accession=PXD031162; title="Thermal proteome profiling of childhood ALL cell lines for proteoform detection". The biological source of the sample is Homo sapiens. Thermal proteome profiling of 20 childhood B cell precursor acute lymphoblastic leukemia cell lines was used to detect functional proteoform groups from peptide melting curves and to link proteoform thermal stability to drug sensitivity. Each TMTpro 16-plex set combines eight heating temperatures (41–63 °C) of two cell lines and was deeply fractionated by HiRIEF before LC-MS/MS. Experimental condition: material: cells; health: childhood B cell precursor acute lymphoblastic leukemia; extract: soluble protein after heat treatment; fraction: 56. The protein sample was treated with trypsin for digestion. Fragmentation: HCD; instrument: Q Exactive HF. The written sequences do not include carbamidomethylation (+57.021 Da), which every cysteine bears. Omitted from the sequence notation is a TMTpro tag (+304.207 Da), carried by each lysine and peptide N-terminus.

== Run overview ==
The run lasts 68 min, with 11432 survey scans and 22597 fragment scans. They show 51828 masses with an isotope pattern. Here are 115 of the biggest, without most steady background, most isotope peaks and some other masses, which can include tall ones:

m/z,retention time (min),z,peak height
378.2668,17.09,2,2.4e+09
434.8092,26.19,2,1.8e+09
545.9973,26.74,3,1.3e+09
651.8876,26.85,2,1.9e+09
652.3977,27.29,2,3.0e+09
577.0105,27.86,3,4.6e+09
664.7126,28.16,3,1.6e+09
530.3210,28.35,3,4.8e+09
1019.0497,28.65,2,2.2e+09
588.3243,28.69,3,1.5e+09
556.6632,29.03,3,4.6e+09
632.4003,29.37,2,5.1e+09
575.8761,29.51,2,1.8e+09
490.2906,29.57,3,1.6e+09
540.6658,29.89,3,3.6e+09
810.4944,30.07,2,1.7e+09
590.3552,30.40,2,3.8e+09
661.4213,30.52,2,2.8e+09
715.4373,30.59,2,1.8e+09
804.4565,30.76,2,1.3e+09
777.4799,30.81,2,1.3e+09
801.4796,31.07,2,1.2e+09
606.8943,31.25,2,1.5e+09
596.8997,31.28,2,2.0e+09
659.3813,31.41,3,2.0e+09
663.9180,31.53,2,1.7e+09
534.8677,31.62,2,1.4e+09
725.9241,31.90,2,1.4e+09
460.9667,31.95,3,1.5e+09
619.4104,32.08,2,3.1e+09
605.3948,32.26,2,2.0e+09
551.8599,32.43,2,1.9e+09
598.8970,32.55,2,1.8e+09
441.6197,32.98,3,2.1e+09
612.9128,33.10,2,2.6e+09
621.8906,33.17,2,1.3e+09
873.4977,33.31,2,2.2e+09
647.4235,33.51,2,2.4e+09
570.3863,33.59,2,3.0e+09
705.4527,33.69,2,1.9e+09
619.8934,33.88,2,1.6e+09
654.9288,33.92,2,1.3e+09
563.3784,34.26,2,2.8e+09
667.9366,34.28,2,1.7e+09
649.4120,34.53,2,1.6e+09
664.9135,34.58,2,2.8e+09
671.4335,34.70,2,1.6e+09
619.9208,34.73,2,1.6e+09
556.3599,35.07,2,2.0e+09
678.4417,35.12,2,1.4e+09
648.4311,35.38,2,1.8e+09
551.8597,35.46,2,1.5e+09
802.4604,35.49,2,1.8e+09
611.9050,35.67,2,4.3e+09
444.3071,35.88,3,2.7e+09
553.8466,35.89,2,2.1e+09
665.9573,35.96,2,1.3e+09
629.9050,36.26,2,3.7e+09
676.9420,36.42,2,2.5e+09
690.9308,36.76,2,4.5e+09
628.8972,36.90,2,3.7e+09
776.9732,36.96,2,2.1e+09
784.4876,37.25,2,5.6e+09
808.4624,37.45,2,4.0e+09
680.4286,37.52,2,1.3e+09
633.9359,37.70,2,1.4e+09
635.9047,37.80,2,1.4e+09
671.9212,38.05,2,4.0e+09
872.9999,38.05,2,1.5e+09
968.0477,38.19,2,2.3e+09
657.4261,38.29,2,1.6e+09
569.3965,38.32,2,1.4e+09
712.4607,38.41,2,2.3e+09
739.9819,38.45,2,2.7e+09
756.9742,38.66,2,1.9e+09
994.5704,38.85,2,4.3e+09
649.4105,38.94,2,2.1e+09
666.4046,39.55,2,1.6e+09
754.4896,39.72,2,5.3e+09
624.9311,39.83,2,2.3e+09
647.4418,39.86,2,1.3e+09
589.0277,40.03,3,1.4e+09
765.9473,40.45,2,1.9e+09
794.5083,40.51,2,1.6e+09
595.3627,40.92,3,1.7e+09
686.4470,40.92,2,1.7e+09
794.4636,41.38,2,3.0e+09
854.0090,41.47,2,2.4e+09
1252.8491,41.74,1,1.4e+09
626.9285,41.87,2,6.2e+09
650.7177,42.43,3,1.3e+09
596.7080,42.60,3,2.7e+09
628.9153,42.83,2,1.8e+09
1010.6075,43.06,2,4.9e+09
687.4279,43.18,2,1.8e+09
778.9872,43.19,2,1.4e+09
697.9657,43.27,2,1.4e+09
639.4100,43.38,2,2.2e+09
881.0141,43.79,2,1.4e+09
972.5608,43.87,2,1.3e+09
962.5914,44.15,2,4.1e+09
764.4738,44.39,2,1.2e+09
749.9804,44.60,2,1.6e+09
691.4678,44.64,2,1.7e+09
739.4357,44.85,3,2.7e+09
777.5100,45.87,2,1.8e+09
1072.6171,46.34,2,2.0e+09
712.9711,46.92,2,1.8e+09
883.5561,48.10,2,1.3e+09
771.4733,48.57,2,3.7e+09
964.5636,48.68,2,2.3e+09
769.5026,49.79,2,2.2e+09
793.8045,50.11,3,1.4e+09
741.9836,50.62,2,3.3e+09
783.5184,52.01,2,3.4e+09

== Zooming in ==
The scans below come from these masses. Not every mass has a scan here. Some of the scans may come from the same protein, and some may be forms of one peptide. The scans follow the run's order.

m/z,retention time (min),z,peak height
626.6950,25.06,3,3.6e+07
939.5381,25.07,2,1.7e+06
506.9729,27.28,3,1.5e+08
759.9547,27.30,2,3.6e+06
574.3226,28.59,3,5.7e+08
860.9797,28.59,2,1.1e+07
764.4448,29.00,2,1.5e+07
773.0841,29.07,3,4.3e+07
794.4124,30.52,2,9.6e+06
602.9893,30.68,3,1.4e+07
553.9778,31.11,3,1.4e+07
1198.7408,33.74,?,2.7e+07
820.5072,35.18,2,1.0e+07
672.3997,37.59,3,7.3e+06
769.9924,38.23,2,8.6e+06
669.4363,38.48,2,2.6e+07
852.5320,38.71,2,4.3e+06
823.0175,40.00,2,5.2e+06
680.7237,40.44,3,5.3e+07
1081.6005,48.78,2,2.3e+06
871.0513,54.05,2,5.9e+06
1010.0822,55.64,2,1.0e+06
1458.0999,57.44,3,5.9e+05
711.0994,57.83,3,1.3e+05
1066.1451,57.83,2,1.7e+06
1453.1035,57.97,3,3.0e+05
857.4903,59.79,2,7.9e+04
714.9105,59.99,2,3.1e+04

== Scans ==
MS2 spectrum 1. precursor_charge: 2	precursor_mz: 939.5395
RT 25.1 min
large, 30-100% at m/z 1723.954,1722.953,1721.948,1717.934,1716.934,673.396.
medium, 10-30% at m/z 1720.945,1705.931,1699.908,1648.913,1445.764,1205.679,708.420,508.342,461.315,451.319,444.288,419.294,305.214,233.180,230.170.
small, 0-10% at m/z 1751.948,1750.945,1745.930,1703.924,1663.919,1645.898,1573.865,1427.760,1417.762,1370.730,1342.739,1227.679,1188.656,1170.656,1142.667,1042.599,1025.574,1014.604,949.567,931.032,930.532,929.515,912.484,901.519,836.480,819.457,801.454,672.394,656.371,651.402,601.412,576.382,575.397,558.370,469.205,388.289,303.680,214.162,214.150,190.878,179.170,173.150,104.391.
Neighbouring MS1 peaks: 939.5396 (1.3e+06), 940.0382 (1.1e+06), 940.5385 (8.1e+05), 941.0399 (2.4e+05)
Potential peptides:
1) RPDQQLQGE(me)GK | 90%
What each peak is: 451.32 -> y1 +K; 508.34 -> y2 +G; 651.40 -> y3 +E(me); 708.42 -> y4 +G; 836.48 -> y5 +Q; 949.57 -> y6 +L; 1205.68 -> y8 +QQ; 1417.76 -> y10 +PD; 461.32 -> b1 +R; 558.37 -> b2 +P; 673.40 -> b3 +D; 801.45 -> b4 +Q; 929.52 -> b5 +Q; 1042.60 -> b6 +L; 1170.66 -> b7 +Q; 1227.68 -> b8 +G; 1370.73 -> b9 +E(me); 1427.76 -> b10 +G; 819.46 -> y5-NH3; 1188.66 -> y8-NH3; 656.37 -> b3-NH3; 912.48 -> b5-NH3; 1025.57 -> b6-NH3; 901.52 -> a5; 1014.60 -> a6; 1142.67 -> a7; 1342.74 -> a9; 930.53 -> prec-H2O²⁺; 931.03 -> prec-NH3²⁺; 469.21 -> internal-PDQQ; 305.21 -> intact tag

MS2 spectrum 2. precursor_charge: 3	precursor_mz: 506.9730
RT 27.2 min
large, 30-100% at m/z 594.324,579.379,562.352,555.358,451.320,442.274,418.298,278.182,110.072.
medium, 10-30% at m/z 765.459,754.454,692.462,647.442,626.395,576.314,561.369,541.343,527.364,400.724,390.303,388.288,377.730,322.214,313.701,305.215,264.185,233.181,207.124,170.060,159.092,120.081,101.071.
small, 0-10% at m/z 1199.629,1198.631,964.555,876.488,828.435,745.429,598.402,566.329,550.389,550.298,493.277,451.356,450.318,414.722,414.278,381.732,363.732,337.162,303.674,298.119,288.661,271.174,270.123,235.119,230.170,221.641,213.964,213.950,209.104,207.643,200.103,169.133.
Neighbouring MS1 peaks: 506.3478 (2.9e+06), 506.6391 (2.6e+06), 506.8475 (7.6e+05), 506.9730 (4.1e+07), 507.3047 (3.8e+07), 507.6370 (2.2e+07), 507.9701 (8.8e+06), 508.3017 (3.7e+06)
Potential peptides:
1) IHAQWQK | 99%
What each peak is: 451.32 -> y1 +K; 579.38 -> y2 +Q; 765.46 -> y3 +W; 964.56 -> y5 +AQ; 418.30 -> b1 +I; 555.36 -> b2 +H; 278.18 -> b2²⁺; 626.40 -> b3 +A; 313.70 -> b3²⁺; 754.45 -> b4 +Q; 377.73 -> b4²⁺; 561.37 -> y2-H2O; 562.35 -> y2-NH3; 876.49 -> y4-NH3; 390.30 -> a1; 527.36 -> a2; 598.40 -> a3; 200.10 -> internal-AQ; 209.10 -> internal-HA; 337.16 -> internal-HAQ; 101.07 -> Q immonium; 110.07 -> H immonium; 159.09 -> W immonium; 305.22 -> intact tag

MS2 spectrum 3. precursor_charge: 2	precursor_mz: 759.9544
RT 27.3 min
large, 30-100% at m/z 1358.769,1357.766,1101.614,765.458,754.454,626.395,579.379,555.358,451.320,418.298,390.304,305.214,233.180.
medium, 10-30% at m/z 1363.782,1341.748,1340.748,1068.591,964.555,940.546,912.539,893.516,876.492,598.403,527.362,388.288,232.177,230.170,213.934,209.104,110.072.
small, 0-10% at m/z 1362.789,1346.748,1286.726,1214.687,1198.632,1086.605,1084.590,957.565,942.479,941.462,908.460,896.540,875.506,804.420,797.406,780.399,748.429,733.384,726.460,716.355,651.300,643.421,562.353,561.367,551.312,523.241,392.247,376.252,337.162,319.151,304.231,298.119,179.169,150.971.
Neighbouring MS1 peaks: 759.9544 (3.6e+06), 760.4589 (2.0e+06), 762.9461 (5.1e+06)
The same neutral mass as scan 2, at another charge and at about the same time. Recurring here: that scan's b1, b2, b3, b4, y1, y2, y3 and y5.
Potential peptides:
1) IHAQWQK | 99%
What each peak is: 451.32 -> y1 +K; 579.38 -> y2 +Q; 765.46 -> y3 +W; 893.52 -> y4 +Q; 964.56 -> y5 +A; 1101.61 -> y6 +H; 551.31 -> y6²⁺; 418.30 -> b1 +I; 555.36 -> b2 +H; 626.40 -> b3 +A; 754.45 -> b4 +Q; 1068.59 -> b6 +WQ; 561.37 -> y2-H2O; 562.35 -> y2-NH3; 748.43 -> y3-NH3; 875.51 -> y4-H2O; 876.49 -> y4-NH3; 1084.59 -> y6-NH3; 390.30 -> a1; 527.36 -> a2; 598.40 -> a3; 726.46 -> a4; 209.10 -> internal-HA; 337.16 -> internal-HAQ; 523.24 -> internal-HAQW; 110.07 -> H immonium; 305.21 -> intact tag

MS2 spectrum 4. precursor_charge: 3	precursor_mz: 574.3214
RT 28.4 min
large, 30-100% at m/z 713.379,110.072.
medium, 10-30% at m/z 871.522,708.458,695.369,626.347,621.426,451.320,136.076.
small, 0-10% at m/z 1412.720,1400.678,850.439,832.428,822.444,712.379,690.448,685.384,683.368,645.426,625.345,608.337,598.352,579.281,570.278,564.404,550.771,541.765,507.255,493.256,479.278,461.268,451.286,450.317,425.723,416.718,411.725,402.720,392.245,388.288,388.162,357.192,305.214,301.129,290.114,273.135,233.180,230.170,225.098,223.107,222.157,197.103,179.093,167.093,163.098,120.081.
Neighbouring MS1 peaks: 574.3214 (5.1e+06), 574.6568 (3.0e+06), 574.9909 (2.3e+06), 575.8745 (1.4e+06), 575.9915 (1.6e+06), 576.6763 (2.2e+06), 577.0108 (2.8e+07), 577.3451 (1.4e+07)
Potential peptides:
1) SSFSHYSGLK | 99%
What each peak is: 451.32 -> y1 +K; 564.40 -> y2 +L; 621.43 -> y3 +G; 708.46 -> y4 +S; 871.52 -> y5 +Y; 392.25 -> b1 +S; 479.28 -> b2 +S; 626.35 -> b3 +F; 713.38 -> b4 +S; 850.44 -> b5 +H; 425.72 -> b5²⁺; 507.26 -> b6²⁺ +Y; 550.77 -> b7²⁺ +S; 579.28 -> b8²⁺ +G; 690.45 -> y4-H2O; 461.27 -> b2-H2O; 608.34 -> b3-H2O; 695.37 -> b4-H2O; 832.43 -> b5-H2O; 416.72 -> b5-H2O²⁺; 541.77 -> b7-H2O²⁺; 570.28 -> b8-H2O²⁺; 451.29 -> a2; 598.35 -> a3; 685.38 -> a4; 822.44 -> a5; 197.10 -> internal-SH-CO; 225.10 -> internal-SH; 273.14 -> internal-HY-CO; 301.13 -> internal-HY; 388.16 -> internal-SHY; 110.07 -> H immonium; 120.08 -> F immonium; 136.08 -> Y immonium; 305.21 -> intact tag

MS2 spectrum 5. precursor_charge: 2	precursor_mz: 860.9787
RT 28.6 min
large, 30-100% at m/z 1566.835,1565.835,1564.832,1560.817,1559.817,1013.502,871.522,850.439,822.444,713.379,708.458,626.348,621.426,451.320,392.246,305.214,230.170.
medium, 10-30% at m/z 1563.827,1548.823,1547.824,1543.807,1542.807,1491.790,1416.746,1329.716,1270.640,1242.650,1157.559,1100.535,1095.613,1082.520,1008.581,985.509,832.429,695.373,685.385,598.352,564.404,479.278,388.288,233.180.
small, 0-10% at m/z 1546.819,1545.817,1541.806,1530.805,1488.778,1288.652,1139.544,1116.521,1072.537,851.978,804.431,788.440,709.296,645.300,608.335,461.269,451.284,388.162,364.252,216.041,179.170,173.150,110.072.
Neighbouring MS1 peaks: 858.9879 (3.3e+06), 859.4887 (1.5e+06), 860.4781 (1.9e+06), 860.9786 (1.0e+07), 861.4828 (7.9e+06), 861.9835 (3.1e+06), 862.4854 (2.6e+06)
The same neutral mass as scan 4, in a different charge state and at about the same time. Shared peaks include scan 4's b3, b4, b5, y1, y2, y3, y4 and y5.
Potential peptides:
1) SSFSHYSGLK | 99%
What each peak is: 451.32 -> y1 +K; 564.40 -> y2 +L; 621.43 -> y3 +G; 708.46 -> y4 +S; 871.52 -> y5 +Y; 1008.58 -> y6 +H; 1095.61 -> y7 +S; 1329.72 -> y9 +SF; 392.25 -> b1 +S; 479.28 -> b2 +S; 626.35 -> b3 +F; 713.38 -> b4 +S; 850.44 -> b5 +H; 1013.50 -> b6 +Y; 1100.54 -> b7 +S; 1157.56 -> b8 +G; 1270.64 -> b9 +L; 461.27 -> b2-H2O; 608.34 -> b3-H2O; 695.37 -> b4-H2O; 832.43 -> b5-H2O; 1082.52 -> b7-H2O; 1139.54 -> b8-H2O; 364.25 -> a1; 451.28 -> a2; 598.35 -> a3; 685.39 -> a4; 822.44 -> a5; 985.51 -> a6; 1072.54 -> a7; 1242.65 -> a9; 851.98 -> prec-H2O²⁺; 388.16 -> internal-SHY; 110.07 -> H immonium; 305.21 -> intact tag

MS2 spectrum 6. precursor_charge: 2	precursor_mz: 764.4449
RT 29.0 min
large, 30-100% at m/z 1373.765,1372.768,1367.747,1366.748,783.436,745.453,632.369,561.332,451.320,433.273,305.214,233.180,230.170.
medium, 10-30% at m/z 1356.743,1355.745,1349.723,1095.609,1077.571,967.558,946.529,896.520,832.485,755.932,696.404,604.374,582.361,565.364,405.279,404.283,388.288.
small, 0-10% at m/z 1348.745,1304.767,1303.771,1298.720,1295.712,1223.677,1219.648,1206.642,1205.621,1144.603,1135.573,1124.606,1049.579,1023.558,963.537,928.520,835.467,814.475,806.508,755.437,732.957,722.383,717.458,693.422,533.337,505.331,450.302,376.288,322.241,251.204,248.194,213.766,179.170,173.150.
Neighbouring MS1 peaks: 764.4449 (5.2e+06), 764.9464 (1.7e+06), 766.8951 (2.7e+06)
Potential peptides:
1) QQALSNMK | 99%
What each peak is: 451.32 -> y1 +K; 582.36 -> y2 +M; 696.40 -> y3 +N; 783.44 -> y4 +S; 896.52 -> y5 +L; 967.56 -> y6 +A; 1095.61 -> y7 +Q; 433.27 -> b1 +Q; 561.33 -> b2 +Q; 632.37 -> b3 +A; 745.45 -> b4 +L; 832.49 -> b5 +S; 946.53 -> b6 +N; 1077.57 -> b7 +M; 814.48 -> b5-H2O; 928.52 -> b6-H2O; 405.28 -> a1; 533.34 -> a2; 604.37 -> a3; 717.46 -> a4; 1049.58 -> a7; 755.44 -> prec-H2O²⁺; 755.93 -> prec-NH3²⁺; 305.21 -> intact tag

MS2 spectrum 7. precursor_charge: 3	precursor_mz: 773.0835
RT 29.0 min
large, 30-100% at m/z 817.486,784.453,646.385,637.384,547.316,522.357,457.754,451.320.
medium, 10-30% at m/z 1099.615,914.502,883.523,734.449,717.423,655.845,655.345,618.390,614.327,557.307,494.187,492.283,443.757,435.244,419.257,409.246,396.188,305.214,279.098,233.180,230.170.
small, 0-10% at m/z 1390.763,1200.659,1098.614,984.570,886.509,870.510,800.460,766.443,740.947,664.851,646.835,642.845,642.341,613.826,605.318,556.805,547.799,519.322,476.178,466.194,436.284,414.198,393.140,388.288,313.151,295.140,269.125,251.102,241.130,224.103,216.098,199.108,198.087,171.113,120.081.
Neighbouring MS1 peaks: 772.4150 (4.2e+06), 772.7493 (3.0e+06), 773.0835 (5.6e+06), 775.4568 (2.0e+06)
Potential peptides: no reliable match

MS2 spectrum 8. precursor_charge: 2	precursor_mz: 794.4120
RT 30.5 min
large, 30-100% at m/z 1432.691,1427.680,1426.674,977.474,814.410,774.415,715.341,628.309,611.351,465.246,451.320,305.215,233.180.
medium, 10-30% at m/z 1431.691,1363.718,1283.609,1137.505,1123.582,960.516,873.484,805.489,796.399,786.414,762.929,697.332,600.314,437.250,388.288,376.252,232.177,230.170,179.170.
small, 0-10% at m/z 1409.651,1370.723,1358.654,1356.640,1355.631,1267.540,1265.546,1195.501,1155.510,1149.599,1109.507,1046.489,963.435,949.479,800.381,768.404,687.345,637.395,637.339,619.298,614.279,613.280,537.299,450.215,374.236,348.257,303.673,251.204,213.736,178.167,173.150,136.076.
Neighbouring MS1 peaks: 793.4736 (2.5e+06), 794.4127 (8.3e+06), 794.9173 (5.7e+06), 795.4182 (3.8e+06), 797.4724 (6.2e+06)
Potential peptides:
1) CYSVYCK | 99%
What each peak is: 451.32 -> y1 +K; 611.35 -> y2 +C; 774.42 -> y3 +Y; 873.48 -> y4 +V; 437.25 -> y4²⁺; 960.52 -> y5 +S; 1123.58 -> y6 +Y; 465.25 -> b1 +C; 628.31 -> b2 +Y; 715.34 -> b3 +S; 814.41 -> b4 +V; 977.47 -> b5 +Y; 1137.51 -> b6 +C; 697.33 -> b3-H2O; 796.40 -> b4-H2O; 600.31 -> a2; 687.35 -> a3; 786.41 -> a4; 949.48 -> a5; 1109.51 -> a6; 136.08 -> Y immonium; 305.22 -> intact tag

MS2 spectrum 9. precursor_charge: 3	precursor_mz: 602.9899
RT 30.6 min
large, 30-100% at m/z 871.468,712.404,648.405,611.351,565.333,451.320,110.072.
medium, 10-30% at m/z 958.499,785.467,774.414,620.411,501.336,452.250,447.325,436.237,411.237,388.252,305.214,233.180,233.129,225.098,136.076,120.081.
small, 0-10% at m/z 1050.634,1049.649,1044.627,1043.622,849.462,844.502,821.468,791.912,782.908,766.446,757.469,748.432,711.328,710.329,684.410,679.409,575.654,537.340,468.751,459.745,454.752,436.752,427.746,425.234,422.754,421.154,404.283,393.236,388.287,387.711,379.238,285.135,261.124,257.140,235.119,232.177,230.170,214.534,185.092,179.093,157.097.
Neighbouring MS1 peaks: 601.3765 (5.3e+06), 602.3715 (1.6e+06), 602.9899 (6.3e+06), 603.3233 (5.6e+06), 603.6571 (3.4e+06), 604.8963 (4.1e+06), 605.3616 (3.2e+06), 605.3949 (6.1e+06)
Potential peptides:
1) M(ox)IFHSPYCK | 99%
What each peak is: 451.32 -> y1 +K; 611.35 -> y2 +C; 774.41 -> y3 +Y; 387.71 -> y3²⁺; 871.47 -> y4 +P; 436.24 -> y4²⁺; 958.50 -> y5 +S; 452.25 -> b1 +M(ox); 565.33 -> b2 +I; 712.40 -> b3 +F; 849.46 -> b4 +H; 425.23 -> b4²⁺; 468.75 -> b5²⁺ +S; 501.34 -> b2-CH4SO; 648.41 -> b3-CH4SO; 785.47 -> b4-CH4SO; 459.75 -> b5-H2O²⁺; 537.34 -> a2; 684.41 -> a3; 821.47 -> a4; 157.10 -> internal-SP-CO; 185.09 -> internal-SP; 225.10 -> internal-HS; 233.13 -> internal-PY-CO; 257.14 -> internal-FH-CO; 261.12 -> internal-PY; 285.14 -> internal-FH; 421.15 -> internal-PYC; 110.07 -> H immonium; 120.08 -> F immonium; 136.08 -> Y immonium; 305.21 -> intact tag

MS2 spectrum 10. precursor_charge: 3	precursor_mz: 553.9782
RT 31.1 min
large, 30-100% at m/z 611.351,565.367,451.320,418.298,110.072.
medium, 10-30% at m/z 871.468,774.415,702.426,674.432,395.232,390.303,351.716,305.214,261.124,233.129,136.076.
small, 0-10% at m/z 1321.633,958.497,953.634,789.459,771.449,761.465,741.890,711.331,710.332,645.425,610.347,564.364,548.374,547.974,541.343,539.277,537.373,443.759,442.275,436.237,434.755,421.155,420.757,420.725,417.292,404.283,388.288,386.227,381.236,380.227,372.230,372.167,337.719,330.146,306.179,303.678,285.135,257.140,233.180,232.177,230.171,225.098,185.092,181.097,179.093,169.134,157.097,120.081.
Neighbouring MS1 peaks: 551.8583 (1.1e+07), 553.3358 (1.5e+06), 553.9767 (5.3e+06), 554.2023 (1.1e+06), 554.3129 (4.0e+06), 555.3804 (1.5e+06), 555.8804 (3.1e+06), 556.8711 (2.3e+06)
Compared with scan 9, the neutral mass is about 147.04 Da lighter. Recurring here: scan 9's y1, y2, y3, y4, y4²⁺ and y5. Moved by the same mass, divided by the ion's charge: scan 9's b2 to 418.30 (b1 here), b3 to 565.37 (b2 here), b4 to 702.43 (b3 here), b4²⁺ to 351.72 (b3²⁺ here), b5²⁺ to 395.23 (b4²⁺ here).
Potential peptides:
1) IFHSPYCK | 99%
What each peak is: 451.32 -> y1 +K; 611.35 -> y2 +C; 306.18 -> y2²⁺; 774.42 -> y3 +Y; 871.47 -> y4 +P; 436.24 -> y4²⁺; 958.50 -> y5 +S; 418.30 -> b1 +I; 565.37 -> b2 +F; 702.43 -> b3 +H; 351.72 -> b3²⁺; 789.46 -> b4 +S; 395.23 -> b4²⁺; 443.76 -> b5²⁺ +P; 539.28 -> y6-H2O²⁺; 771.45 -> b4-H2O; 386.23 -> b4-H2O²⁺; 434.76 -> b5-H2O²⁺; 390.30 -> a1; 537.37 -> a2; 674.43 -> a3; 761.47 -> a4; 547.97 -> prec-H2O³⁺; 157.10 -> internal-SP-CO; 185.09 -> internal-SP; 225.10 -> internal-HS; 233.13 -> internal-PY-CO; 257.14 -> internal-FH-CO; 261.12 -> internal-PY; 285.14 -> internal-FH; 372.17 -> internal-FHS; 421.16 -> internal-PYC; 110.07 -> H immonium; 120.08 -> F immonium; 136.08 -> Y immonium; 305.21 -> intact tag

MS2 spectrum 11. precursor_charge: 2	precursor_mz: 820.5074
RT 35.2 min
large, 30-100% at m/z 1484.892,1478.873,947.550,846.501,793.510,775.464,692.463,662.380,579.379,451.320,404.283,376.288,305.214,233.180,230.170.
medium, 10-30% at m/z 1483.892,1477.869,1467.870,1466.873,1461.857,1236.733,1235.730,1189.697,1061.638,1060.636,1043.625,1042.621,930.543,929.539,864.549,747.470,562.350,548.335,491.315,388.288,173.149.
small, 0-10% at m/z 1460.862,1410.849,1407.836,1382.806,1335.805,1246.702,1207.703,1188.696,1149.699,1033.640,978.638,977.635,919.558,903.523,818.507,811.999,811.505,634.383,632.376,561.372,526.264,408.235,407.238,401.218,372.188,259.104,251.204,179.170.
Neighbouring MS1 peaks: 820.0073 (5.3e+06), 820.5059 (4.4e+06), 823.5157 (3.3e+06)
Potential peptides:
1) VSGNLATIQK selected as M+1 | 99%
What each peak is: 451.32 -> y1 +K; 579.38 -> y2 +Q; 692.46 -> y3 +I; 793.51 -> y4 +T; 864.55 -> y5 +A; 977.64 -> y6 +L; 1235.73 -> y9 +SGN; 404.28 -> b1 +V; 491.32 -> b2 +S; 548.34 -> b3 +G; 662.38 -> b4 +N; 775.46 -> b5 +L; 846.50 -> b6 +A; 947.55 -> b7 +T; 1060.64 -> b8 +I; 1188.70 -> b9 +Q; 561.37 -> y2-H2O; 562.35 -> y2-NH3; 929.54 -> b7-H2O; 1042.62 -> b8-H2O; 376.29 -> a1; 634.38 -> a4; 747.47 -> a5; 818.51 -> a6; 919.56 -> a7; 259.10 -> internal-SGN; 372.19 -> internal-SGNL; 305.21 -> intact tag; 930.54 -> b7-H2O isotope; 978.64 -> y6 isotope; 1043.63 -> b8-H2O isotope; 1061.64 -> b8 isotope; 1189.70 -> b9 isotope; 1236.73 -> y9 isotope

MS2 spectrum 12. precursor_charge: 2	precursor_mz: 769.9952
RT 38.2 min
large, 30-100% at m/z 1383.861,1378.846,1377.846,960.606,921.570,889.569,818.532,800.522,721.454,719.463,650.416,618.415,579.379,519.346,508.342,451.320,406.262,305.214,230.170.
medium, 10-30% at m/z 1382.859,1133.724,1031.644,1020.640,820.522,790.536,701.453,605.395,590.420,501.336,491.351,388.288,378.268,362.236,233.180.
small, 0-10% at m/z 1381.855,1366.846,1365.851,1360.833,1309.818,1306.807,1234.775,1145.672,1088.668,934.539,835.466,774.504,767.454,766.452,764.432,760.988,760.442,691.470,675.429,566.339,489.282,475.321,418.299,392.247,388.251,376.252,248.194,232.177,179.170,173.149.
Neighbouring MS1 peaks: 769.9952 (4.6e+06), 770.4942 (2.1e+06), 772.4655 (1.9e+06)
Potential peptides:
1) TLVTVAAAGK | 99%
What each peak is: 451.32 -> y1 +K; 508.34 -> y2 +G; 579.38 -> y3 +A; 650.42 -> y4 +A; 721.45 -> y5 +A; 820.52 -> y6 +V; 921.57 -> y7 +T; 1020.64 -> y8 +V; 1133.72 -> y9 +L; 406.26 -> b1 +T; 519.35 -> b2 +L; 618.42 -> b3 +V; 719.46 -> b4 +T; 818.53 -> b5 +V; 889.57 -> b6 +A; 960.61 -> b7 +A; 1031.64 -> b8 +A; 1088.67 -> b9 +G; 501.34 -> b2-H2O; 701.45 -> b4-H2O; 800.52 -> b5-H2O; 378.27 -> a1; 491.35 -> a2; 590.42 -> a3; 691.47 -> a4; 790.54 -> a5; 760.99 -> prec-H2O²⁺; 305.21 -> intact tag

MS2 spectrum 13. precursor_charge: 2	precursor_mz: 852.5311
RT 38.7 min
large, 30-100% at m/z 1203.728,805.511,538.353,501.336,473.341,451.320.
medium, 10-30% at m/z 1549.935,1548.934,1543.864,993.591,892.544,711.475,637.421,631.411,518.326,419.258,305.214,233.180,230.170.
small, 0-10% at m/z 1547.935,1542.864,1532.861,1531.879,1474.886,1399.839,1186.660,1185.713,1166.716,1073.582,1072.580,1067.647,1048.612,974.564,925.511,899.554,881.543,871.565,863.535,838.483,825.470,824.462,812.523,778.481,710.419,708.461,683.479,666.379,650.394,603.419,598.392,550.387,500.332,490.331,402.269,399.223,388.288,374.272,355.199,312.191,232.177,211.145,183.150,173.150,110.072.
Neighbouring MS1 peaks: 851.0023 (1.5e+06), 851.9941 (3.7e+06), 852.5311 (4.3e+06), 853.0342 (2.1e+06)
Potential peptides:
1) PVPITSPAVSK | 99%
What each peak is: 451.32 -> y1 +K; 538.35 -> y2 +S; 637.42 -> y3 +V; 708.46 -> y4 +A; 805.51 -> y5 +P; 892.54 -> y6 +S; 993.59 -> y7 +T; 1203.73 -> y9 +PI; 402.27 -> b1 +P; 501.34 -> b2 +V; 598.39 -> b3 +P; 711.48 -> b4 +I; 812.52 -> b5 +T; 899.55 -> b6 +S; 1067.65 -> b8 +PA; 1166.72 -> b9 +V; 1185.71 -> y9-H2O; 881.54 -> b6-H2O; 374.27 -> a1; 473.34 -> a2; 683.48 -> a4; 871.57 -> a6; 183.15 -> internal-PI-CO; 211.15 -> internal-PI; 312.19 -> internal-PIT; 355.20 -> internal-SPAV; 399.22 -> internal-PITS; 305.21 -> intact tag

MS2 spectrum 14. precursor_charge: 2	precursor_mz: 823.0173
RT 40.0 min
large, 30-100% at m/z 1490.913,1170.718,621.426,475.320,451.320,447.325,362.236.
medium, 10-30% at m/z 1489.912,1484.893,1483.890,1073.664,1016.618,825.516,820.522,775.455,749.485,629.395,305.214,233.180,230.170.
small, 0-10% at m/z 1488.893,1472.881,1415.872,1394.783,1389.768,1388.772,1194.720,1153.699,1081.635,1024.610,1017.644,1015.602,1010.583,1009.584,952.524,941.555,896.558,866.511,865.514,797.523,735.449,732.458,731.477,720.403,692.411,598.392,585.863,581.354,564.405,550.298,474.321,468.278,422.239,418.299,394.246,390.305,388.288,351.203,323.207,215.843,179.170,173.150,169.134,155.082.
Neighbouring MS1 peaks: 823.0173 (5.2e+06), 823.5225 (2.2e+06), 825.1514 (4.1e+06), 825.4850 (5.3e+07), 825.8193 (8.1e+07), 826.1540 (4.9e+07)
Potential peptides:
1) GLPGPVAQGLK | 99%
What each peak is: 451.32 -> y1 +K; 564.41 -> y2 +L; 621.43 -> y3 +G; 749.49 -> y4 +Q; 820.52 -> y5 +A; 1073.66 -> y8 +GPV; 1170.72 -> y9 +P; 585.86 -> y9²⁺; 362.24 -> b1 +G; 475.32 -> b2 +L; 629.40 -> b4 +PG; 825.52 -> b6 +PV; 896.56 -> b7 +A; 1024.61 -> b8 +Q; 1081.64 -> b9 +G; 1194.72 -> b10 +L; 731.48 -> y4-H2O; 732.46 -> y4-NH3; 1153.70 -> y9-NH3; 447.33 -> a2; 797.52 -> a6; 155.08 -> internal-PG; 351.20 -> internal-PGPV; 422.24 -> internal-PGPVA; 550.30 -> internal-PGPVAQ; 305.21 -> intact tag

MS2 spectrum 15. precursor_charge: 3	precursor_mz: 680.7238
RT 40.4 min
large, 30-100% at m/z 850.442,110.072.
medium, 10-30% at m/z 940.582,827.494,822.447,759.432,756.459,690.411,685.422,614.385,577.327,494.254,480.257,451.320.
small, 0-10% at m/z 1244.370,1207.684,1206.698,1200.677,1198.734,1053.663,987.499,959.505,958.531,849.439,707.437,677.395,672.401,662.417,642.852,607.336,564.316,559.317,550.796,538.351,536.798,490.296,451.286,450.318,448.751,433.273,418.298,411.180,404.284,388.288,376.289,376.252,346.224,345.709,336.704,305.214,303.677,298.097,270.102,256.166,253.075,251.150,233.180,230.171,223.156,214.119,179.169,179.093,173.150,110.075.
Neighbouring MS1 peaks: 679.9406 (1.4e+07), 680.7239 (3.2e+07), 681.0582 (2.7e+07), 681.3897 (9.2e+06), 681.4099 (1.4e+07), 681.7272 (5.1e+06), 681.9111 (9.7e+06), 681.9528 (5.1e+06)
Potential peptides:
1) AGGSLCHILAAAYK | 99%
What each peak is: 451.32 -> y1 +K; 614.39 -> y2 +Y; 685.42 -> y3 +A; 756.46 -> y4 +A; 827.49 -> y5 +A; 940.58 -> y6 +L; 1053.66 -> y7 +I; 376.25 -> b1 +A; 433.27 -> b2 +G; 490.30 -> b3 +G; 577.33 -> b4 +S; 690.41 -> b5 +L; 850.44 -> b6 +C; 987.50 -> b7 +H; 494.25 -> b7²⁺; 550.80 -> b8²⁺ +I; 607.34 -> b9²⁺ +L; 642.85 -> b10²⁺ +A; 559.32 -> b4-H2O; 672.40 -> b5-H2O; 662.42 -> a5; 822.45 -> a6; 959.51 -> a7; 214.12 -> internal-AAA; 223.16 -> internal-HI-CO; 251.15 -> internal-HI; 256.17 -> internal-LAA; 270.10 -> internal-CH-CO; 298.10 -> internal-CH; 411.18 -> internal-LCH; 110.07 -> H immonium; 305.21 -> intact tag

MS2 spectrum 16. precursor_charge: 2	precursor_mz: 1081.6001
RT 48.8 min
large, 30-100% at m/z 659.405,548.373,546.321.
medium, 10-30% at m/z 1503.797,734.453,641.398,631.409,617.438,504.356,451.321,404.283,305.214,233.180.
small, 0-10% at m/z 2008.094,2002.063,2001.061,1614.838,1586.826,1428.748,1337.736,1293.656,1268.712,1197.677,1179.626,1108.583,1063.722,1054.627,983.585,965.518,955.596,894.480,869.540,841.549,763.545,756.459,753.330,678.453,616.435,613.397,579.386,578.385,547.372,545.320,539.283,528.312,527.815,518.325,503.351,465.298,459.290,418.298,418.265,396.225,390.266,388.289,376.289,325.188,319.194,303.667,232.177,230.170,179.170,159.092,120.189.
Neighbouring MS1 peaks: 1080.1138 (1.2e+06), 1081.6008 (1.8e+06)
Potential peptides:
1) PGSLPLNAE(me)ACWPK | 90%
What each peak is: 451.32 -> y1 +K; 548.37 -> y2 +P; 734.45 -> y3 +W; 894.48 -> y4 +C; 965.52 -> y5 +A; 1108.58 -> y6 +E(me); 1179.63 -> y7 +A; 1293.66 -> y8 +N; 1503.80 -> y10 +PL; 459.29 -> b2 +PG; 546.32 -> b3 +S; 659.41 -> b4 +L; 756.46 -> b5 +P; 869.54 -> b6 +L; 983.59 -> b7 +N; 1054.63 -> b8 +A; 1197.68 -> b9 +E(me); 1268.71 -> b10 +A; 1428.75 -> b11 +C; 1614.84 -> b12 +W; 528.31 -> b3-H2O; 641.40 -> b4-H2O; 518.33 -> a3; 631.41 -> a4; 841.55 -> a6; 955.60 -> a7; 1586.83 -> a12; 325.19 -> internal-PLN; 396.23 -> internal-PLNA; 539.28 -> internal-PLNAE(me); 159.09 -> W immonium; 305.21 -> intact tag

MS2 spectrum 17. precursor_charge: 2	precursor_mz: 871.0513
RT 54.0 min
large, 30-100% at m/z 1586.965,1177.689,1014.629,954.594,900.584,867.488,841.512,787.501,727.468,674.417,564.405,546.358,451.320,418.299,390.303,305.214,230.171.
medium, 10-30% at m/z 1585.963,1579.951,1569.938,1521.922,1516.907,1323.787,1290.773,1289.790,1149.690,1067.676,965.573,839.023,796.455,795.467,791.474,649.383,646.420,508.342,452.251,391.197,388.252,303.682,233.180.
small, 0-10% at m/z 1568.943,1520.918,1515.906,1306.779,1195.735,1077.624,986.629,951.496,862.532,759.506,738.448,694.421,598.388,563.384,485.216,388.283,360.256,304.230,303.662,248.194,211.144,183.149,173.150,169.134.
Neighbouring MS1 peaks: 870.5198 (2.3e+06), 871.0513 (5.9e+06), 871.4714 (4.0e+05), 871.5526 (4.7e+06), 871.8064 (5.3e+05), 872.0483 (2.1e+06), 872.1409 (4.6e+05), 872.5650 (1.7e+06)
Potential peptides:
1) IQQILNYIK | 99%
What each peak is: 451.32 -> y1 +K; 564.41 -> y2 +I; 727.47 -> y3 +Y; 841.51 -> y4 +N; 954.59 -> y5 +L; 1067.68 -> y6 +I; 1195.74 -> y7 +Q; 1323.79 -> y8 +Q; 418.30 -> b1 +I; 546.36 -> b2 +Q; 674.42 -> b3 +Q; 787.50 -> b4 +I; 900.58 -> b5 +L; 1014.63 -> b6 +N; 1177.69 -> b7 +Y; 1290.77 -> b8 +I; 1306.78 -> y8-NH3; 390.30 -> a1; 646.42 -> a3; 759.51 -> a4; 986.63 -> a6; 1149.69 -> a7; 862.53 -> prec-NH3²⁺; 391.20 -> internal-LNY; 305.21 -> intact tag
Likely interfering peptide: SVSAFAPICNPVLCPWGK, charge 3, m/z 871.14; its peaks: 508.34 -> y2; 649.38 -> b4; 694.42 -> y3; 791.47 -> y4; 796.46 -> b5; 867.49 -> b6; 1077.62 -> b8

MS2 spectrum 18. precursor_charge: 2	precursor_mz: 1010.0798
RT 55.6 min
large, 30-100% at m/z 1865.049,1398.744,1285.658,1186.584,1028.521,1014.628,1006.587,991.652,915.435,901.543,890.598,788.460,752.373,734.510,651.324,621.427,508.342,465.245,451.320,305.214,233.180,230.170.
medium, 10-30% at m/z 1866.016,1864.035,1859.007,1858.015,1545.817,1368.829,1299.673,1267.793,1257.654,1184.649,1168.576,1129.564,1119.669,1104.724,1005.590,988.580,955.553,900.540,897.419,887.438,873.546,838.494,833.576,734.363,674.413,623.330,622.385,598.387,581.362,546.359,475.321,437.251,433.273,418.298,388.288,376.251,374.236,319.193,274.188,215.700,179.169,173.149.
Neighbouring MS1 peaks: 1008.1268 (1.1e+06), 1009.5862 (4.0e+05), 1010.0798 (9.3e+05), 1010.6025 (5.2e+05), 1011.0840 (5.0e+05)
Potential peptides:
1) CWTYLTGVILGK | 99%
What each peak is: 451.32 -> y1 +K; 508.34 -> y2 +G; 621.43 -> y3 +L; 734.51 -> y4 +I; 833.58 -> y5 +V; 890.60 -> y6 +G; 991.65 -> y7 +T; 1104.72 -> y8 +L; 1267.79 -> y9 +Y; 1368.83 -> y10 +T; 465.25 -> b1 +C; 651.32 -> b2 +W; 752.37 -> b3 +T; 915.44 -> b4 +Y; 1028.52 -> b5 +L; 1129.56 -> b6 +T; 1186.58 -> b7 +G; 1285.66 -> b8 +V; 1398.74 -> b9 +I; 734.36 -> b3-H2O; 897.42 -> b4-H2O; 1168.58 -> b7-H2O; 437.25 -> a1; 623.33 -> a2; 887.44 -> a4; 1257.65 -> a8; 305.21 -> intact tag
Likely interfering peptide: GALQNIIPASTGAAK, charge 2, m/z 1010.61; its peaks: 433.27 -> b2; 546.36 -> b3; 674.41 -> b4; 788.46 -> b5; 838.49 -> y6; 901.54 -> b6; 1006.59 -> y8; 1014.63 -> b7; 1119.67 -> y9

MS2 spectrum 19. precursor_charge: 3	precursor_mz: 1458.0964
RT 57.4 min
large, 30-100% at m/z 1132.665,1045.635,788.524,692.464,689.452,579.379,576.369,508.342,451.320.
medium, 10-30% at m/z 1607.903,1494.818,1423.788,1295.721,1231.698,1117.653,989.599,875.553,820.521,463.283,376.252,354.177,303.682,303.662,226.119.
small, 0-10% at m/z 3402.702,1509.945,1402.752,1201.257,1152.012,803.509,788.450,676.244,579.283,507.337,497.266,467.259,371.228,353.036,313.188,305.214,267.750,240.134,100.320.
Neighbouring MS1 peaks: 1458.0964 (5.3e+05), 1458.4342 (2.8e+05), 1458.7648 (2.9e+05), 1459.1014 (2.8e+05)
Potential peptides:
1) ASLLVSNQNGNM(ox)YTSSVYGSLASVLAQYSPQQLAGK selected as M+1 | 90%
2) ASLLVSNQNGN(deam)M(ox)YTSSVYGSLASVLAQYSPQQLAGK | 5%
Either deamidation, or the instrument picked a heavier isotope.
What each peak is under the best match: 451.32 -> y1 +K; 508.34 -> y2 +G; 579.38 -> y3 +A; 692.46 -> y4 +L; 820.52 -> y5 +Q; 1045.64 -> y7 +PQ; 1132.67 -> y8 +S; 1295.72 -> y9 +Y; 1423.79 -> y10 +Q; 1494.82 -> y11 +A; 1607.90 -> y12 +L; 376.25 -> b1 +A; 463.28 -> b2 +S; 576.37 -> b3 +L; 689.45 -> b4 +L; 788.52 -> b5 +V; 875.55 -> b6 +S; 989.60 -> b7 +N; 1117.65 -> b8 +Q; 1231.70 -> b9 +N; 1402.75 -> b11 +GN; 226.12 -> internal-PQ; 313.19 -> internal-LAQ; 354.18 -> internal-PQQ; 371.23 -> internal-LASV; 467.26 -> internal-PQQL; 305.21 -> intact tag

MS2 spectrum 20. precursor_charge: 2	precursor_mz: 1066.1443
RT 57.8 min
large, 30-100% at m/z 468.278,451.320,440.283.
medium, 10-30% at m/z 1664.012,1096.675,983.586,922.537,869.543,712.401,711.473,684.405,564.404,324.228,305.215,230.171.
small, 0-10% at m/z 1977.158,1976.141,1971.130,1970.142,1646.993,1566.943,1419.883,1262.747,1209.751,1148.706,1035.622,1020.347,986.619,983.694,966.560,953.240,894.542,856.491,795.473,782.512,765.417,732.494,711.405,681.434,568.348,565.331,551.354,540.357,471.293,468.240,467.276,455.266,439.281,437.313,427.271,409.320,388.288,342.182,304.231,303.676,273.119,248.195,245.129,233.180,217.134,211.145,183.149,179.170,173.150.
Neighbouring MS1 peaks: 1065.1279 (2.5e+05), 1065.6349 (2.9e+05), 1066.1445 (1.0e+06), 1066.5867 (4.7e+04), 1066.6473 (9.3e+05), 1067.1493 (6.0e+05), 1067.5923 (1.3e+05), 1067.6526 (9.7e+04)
Potential peptides:
1) YPFPILINSAFLK | 99%
What each peak is: 451.32 -> y1 +K; 564.40 -> y2 +L; 711.47 -> y3 +F; 782.51 -> y4 +A; 869.54 -> y5 +S; 983.59 -> y6 +N; 1096.68 -> y7 +I; 1209.75 -> y8 +L; 1419.88 -> y10 +PI; 1664.01 -> y12 +PF; 468.28 -> b1 +Y; 565.33 -> b2 +P; 712.40 -> b3 +F; 922.54 -> b5 +PI; 1035.62 -> b6 +L; 1148.71 -> b7 +I; 1262.75 -> b8 +N; 966.56 -> y6-NH3; 1646.99 -> y12-NH3; 440.28 -> a1; 684.41 -> a3; 894.54 -> a5; 183.15 -> internal-PI-CO; 211.15 -> internal-PI; 217.13 -> internal-PF-CO; 245.13 -> internal-PF; 273.12 -> internal-NSA; 324.23 -> internal-PIL; 342.18 -> internal-PFP; 437.31 -> internal-PILI; 455.27 -> internal-PFPI; 471.29 -> internal-FPIL; 551.35 -> internal-PILIN; 568.35 -> internal-PFPIL; 681.43 -> internal-PFPILI; 305.22 -> intact tag

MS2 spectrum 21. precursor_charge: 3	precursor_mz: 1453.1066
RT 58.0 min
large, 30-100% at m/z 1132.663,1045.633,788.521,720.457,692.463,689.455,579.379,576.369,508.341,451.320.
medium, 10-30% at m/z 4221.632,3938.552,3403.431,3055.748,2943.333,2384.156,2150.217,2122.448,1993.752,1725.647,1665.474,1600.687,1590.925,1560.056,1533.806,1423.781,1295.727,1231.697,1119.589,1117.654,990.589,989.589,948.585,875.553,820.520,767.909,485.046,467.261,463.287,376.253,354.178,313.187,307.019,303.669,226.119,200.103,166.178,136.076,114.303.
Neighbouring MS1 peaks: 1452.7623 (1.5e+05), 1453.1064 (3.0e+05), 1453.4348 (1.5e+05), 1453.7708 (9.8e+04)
Potential peptides:
1) ASLLVSNQNGNMYTSSVYGSLASVLAQYSPQQLAGK selected as M+2 | 98%
What each peak is: 451.32 -> y1 +K; 508.34 -> y2 +G; 579.38 -> y3 +A; 692.46 -> y4 +L; 820.52 -> y5 +Q; 948.59 -> y6 +Q; 1045.63 -> y7 +P; 1132.66 -> y8 +S; 1295.73 -> y9 +Y; 1423.78 -> y10 +Q; 376.25 -> b1 +A; 463.29 -> b2 +S; 576.37 -> b3 +L; 689.46 -> b4 +L; 788.52 -> b5 +V; 875.55 -> b6 +S; 989.59 -> b7 +N; 1117.65 -> b8 +Q; 1231.70 -> b9 +N; 1533.81 -> b12 +GNM; 200.10 -> internal-AQ; 226.12 -> internal-PQ; 313.19 -> internal-LAQ; 354.18 -> internal-PQQ; 467.26 -> internal-PQQL; 136.08 -> Y immonium; 990.59 -> b7 isotope

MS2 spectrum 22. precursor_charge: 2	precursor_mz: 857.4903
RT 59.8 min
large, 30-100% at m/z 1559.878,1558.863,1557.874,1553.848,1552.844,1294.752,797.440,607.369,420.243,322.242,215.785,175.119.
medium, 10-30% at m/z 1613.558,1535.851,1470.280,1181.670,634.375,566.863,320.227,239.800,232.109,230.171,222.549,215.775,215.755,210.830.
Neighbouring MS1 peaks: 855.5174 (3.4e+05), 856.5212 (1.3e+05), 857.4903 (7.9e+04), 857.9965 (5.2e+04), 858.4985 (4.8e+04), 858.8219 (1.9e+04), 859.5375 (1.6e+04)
Potential peptides: unassigned

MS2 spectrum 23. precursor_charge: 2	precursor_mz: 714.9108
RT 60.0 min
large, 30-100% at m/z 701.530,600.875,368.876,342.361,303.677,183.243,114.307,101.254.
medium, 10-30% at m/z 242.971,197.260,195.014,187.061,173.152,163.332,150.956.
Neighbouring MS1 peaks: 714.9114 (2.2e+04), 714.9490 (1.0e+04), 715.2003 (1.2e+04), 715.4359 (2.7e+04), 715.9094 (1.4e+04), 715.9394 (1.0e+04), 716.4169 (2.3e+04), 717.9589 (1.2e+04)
Potential peptides: unidentified

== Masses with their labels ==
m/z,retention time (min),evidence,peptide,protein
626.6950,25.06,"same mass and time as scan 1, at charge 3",RPDQQLQGE(me)GK,SERBP1
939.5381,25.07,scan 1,RPDQQLQGE(me)GK,SERBP1
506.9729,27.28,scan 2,IHAQWQK,HMGCS1
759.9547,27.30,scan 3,IHAQWQK,HMGCS1
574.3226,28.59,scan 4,SSFSHYSGLK,SERBP1
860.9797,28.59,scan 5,SSFSHYSGLK,SERBP1
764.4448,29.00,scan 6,QQALSNMK,ARHGAP15
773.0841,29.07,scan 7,unknown,-
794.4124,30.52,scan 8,CYSVYCK,HMGCS1
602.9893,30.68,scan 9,M(ox)IFHSPYCK,HMGCS1
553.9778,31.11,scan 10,IFHSPYCK,HMGCS1
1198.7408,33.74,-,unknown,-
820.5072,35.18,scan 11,VSGNLATIQK selected as M+1,ARHGAP15
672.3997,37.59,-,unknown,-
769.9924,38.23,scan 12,TLVTVAAAGK,YY1
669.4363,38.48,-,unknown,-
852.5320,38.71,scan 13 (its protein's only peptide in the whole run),PVPITSPAVSK,PDLIM5 (rests on one peptide)
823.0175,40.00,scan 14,GLPGPVAQGLK,IPO9
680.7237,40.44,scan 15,AGGSLCHILAAAYK,SMARCC2
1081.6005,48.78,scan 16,PGSLPLNAE(me)ACWPK,HMGCS1
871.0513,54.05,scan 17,IQQILNYIK,HDAC8
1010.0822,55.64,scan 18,CWTYLTGVILGK,HDAC8
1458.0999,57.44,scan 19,ASLLVSNQNGNM(ox)YTSSVYGSLASVLAQYSPQQLAGK selected as M+1,HMGCS1
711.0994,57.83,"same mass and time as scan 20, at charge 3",YPFPILINSAFLK,INTS7
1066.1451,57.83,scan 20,YPFPILINSAFLK,INTS7
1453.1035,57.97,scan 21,ASLLVSNQNGNMYTSSVYGSLASVLAQYSPQQLAGK selected as M+2,HMGCS1
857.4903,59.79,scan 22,unknown,-
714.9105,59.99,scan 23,unknown,-

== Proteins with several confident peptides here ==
- Scans 1, 4 and 5: 2 peptides of SERPINE1 mRNA-binding protein 1 (SERBP1, Q8NC51). These scans cover residues 112-122 and 202-211 of its 408 residues.
- Scans 2, 3, 8, 9, 10, 16, 19 and 21: 6 peptides of Hydroxymethylglutaryl-CoA synthase, cytoplasmic (HMGCS1, Q01581). These scans cover residues 2-15, 232-238, 240-246, 261-269 and 333-368 of its 520 residues.
- Scans 6 and 11: 2 peptides of Rho GTPase-activating protein 15 (ARHGAP15, Q53QZ3). These scans cover residues 122-129 and 318-327 of its 475 residues.
- Scans 17 and 18: 2 peptides of Histone deacetylase 8 (HDAC8, Q9BY41). These scans cover residues 314-325 and 362-370 of its 377 residues.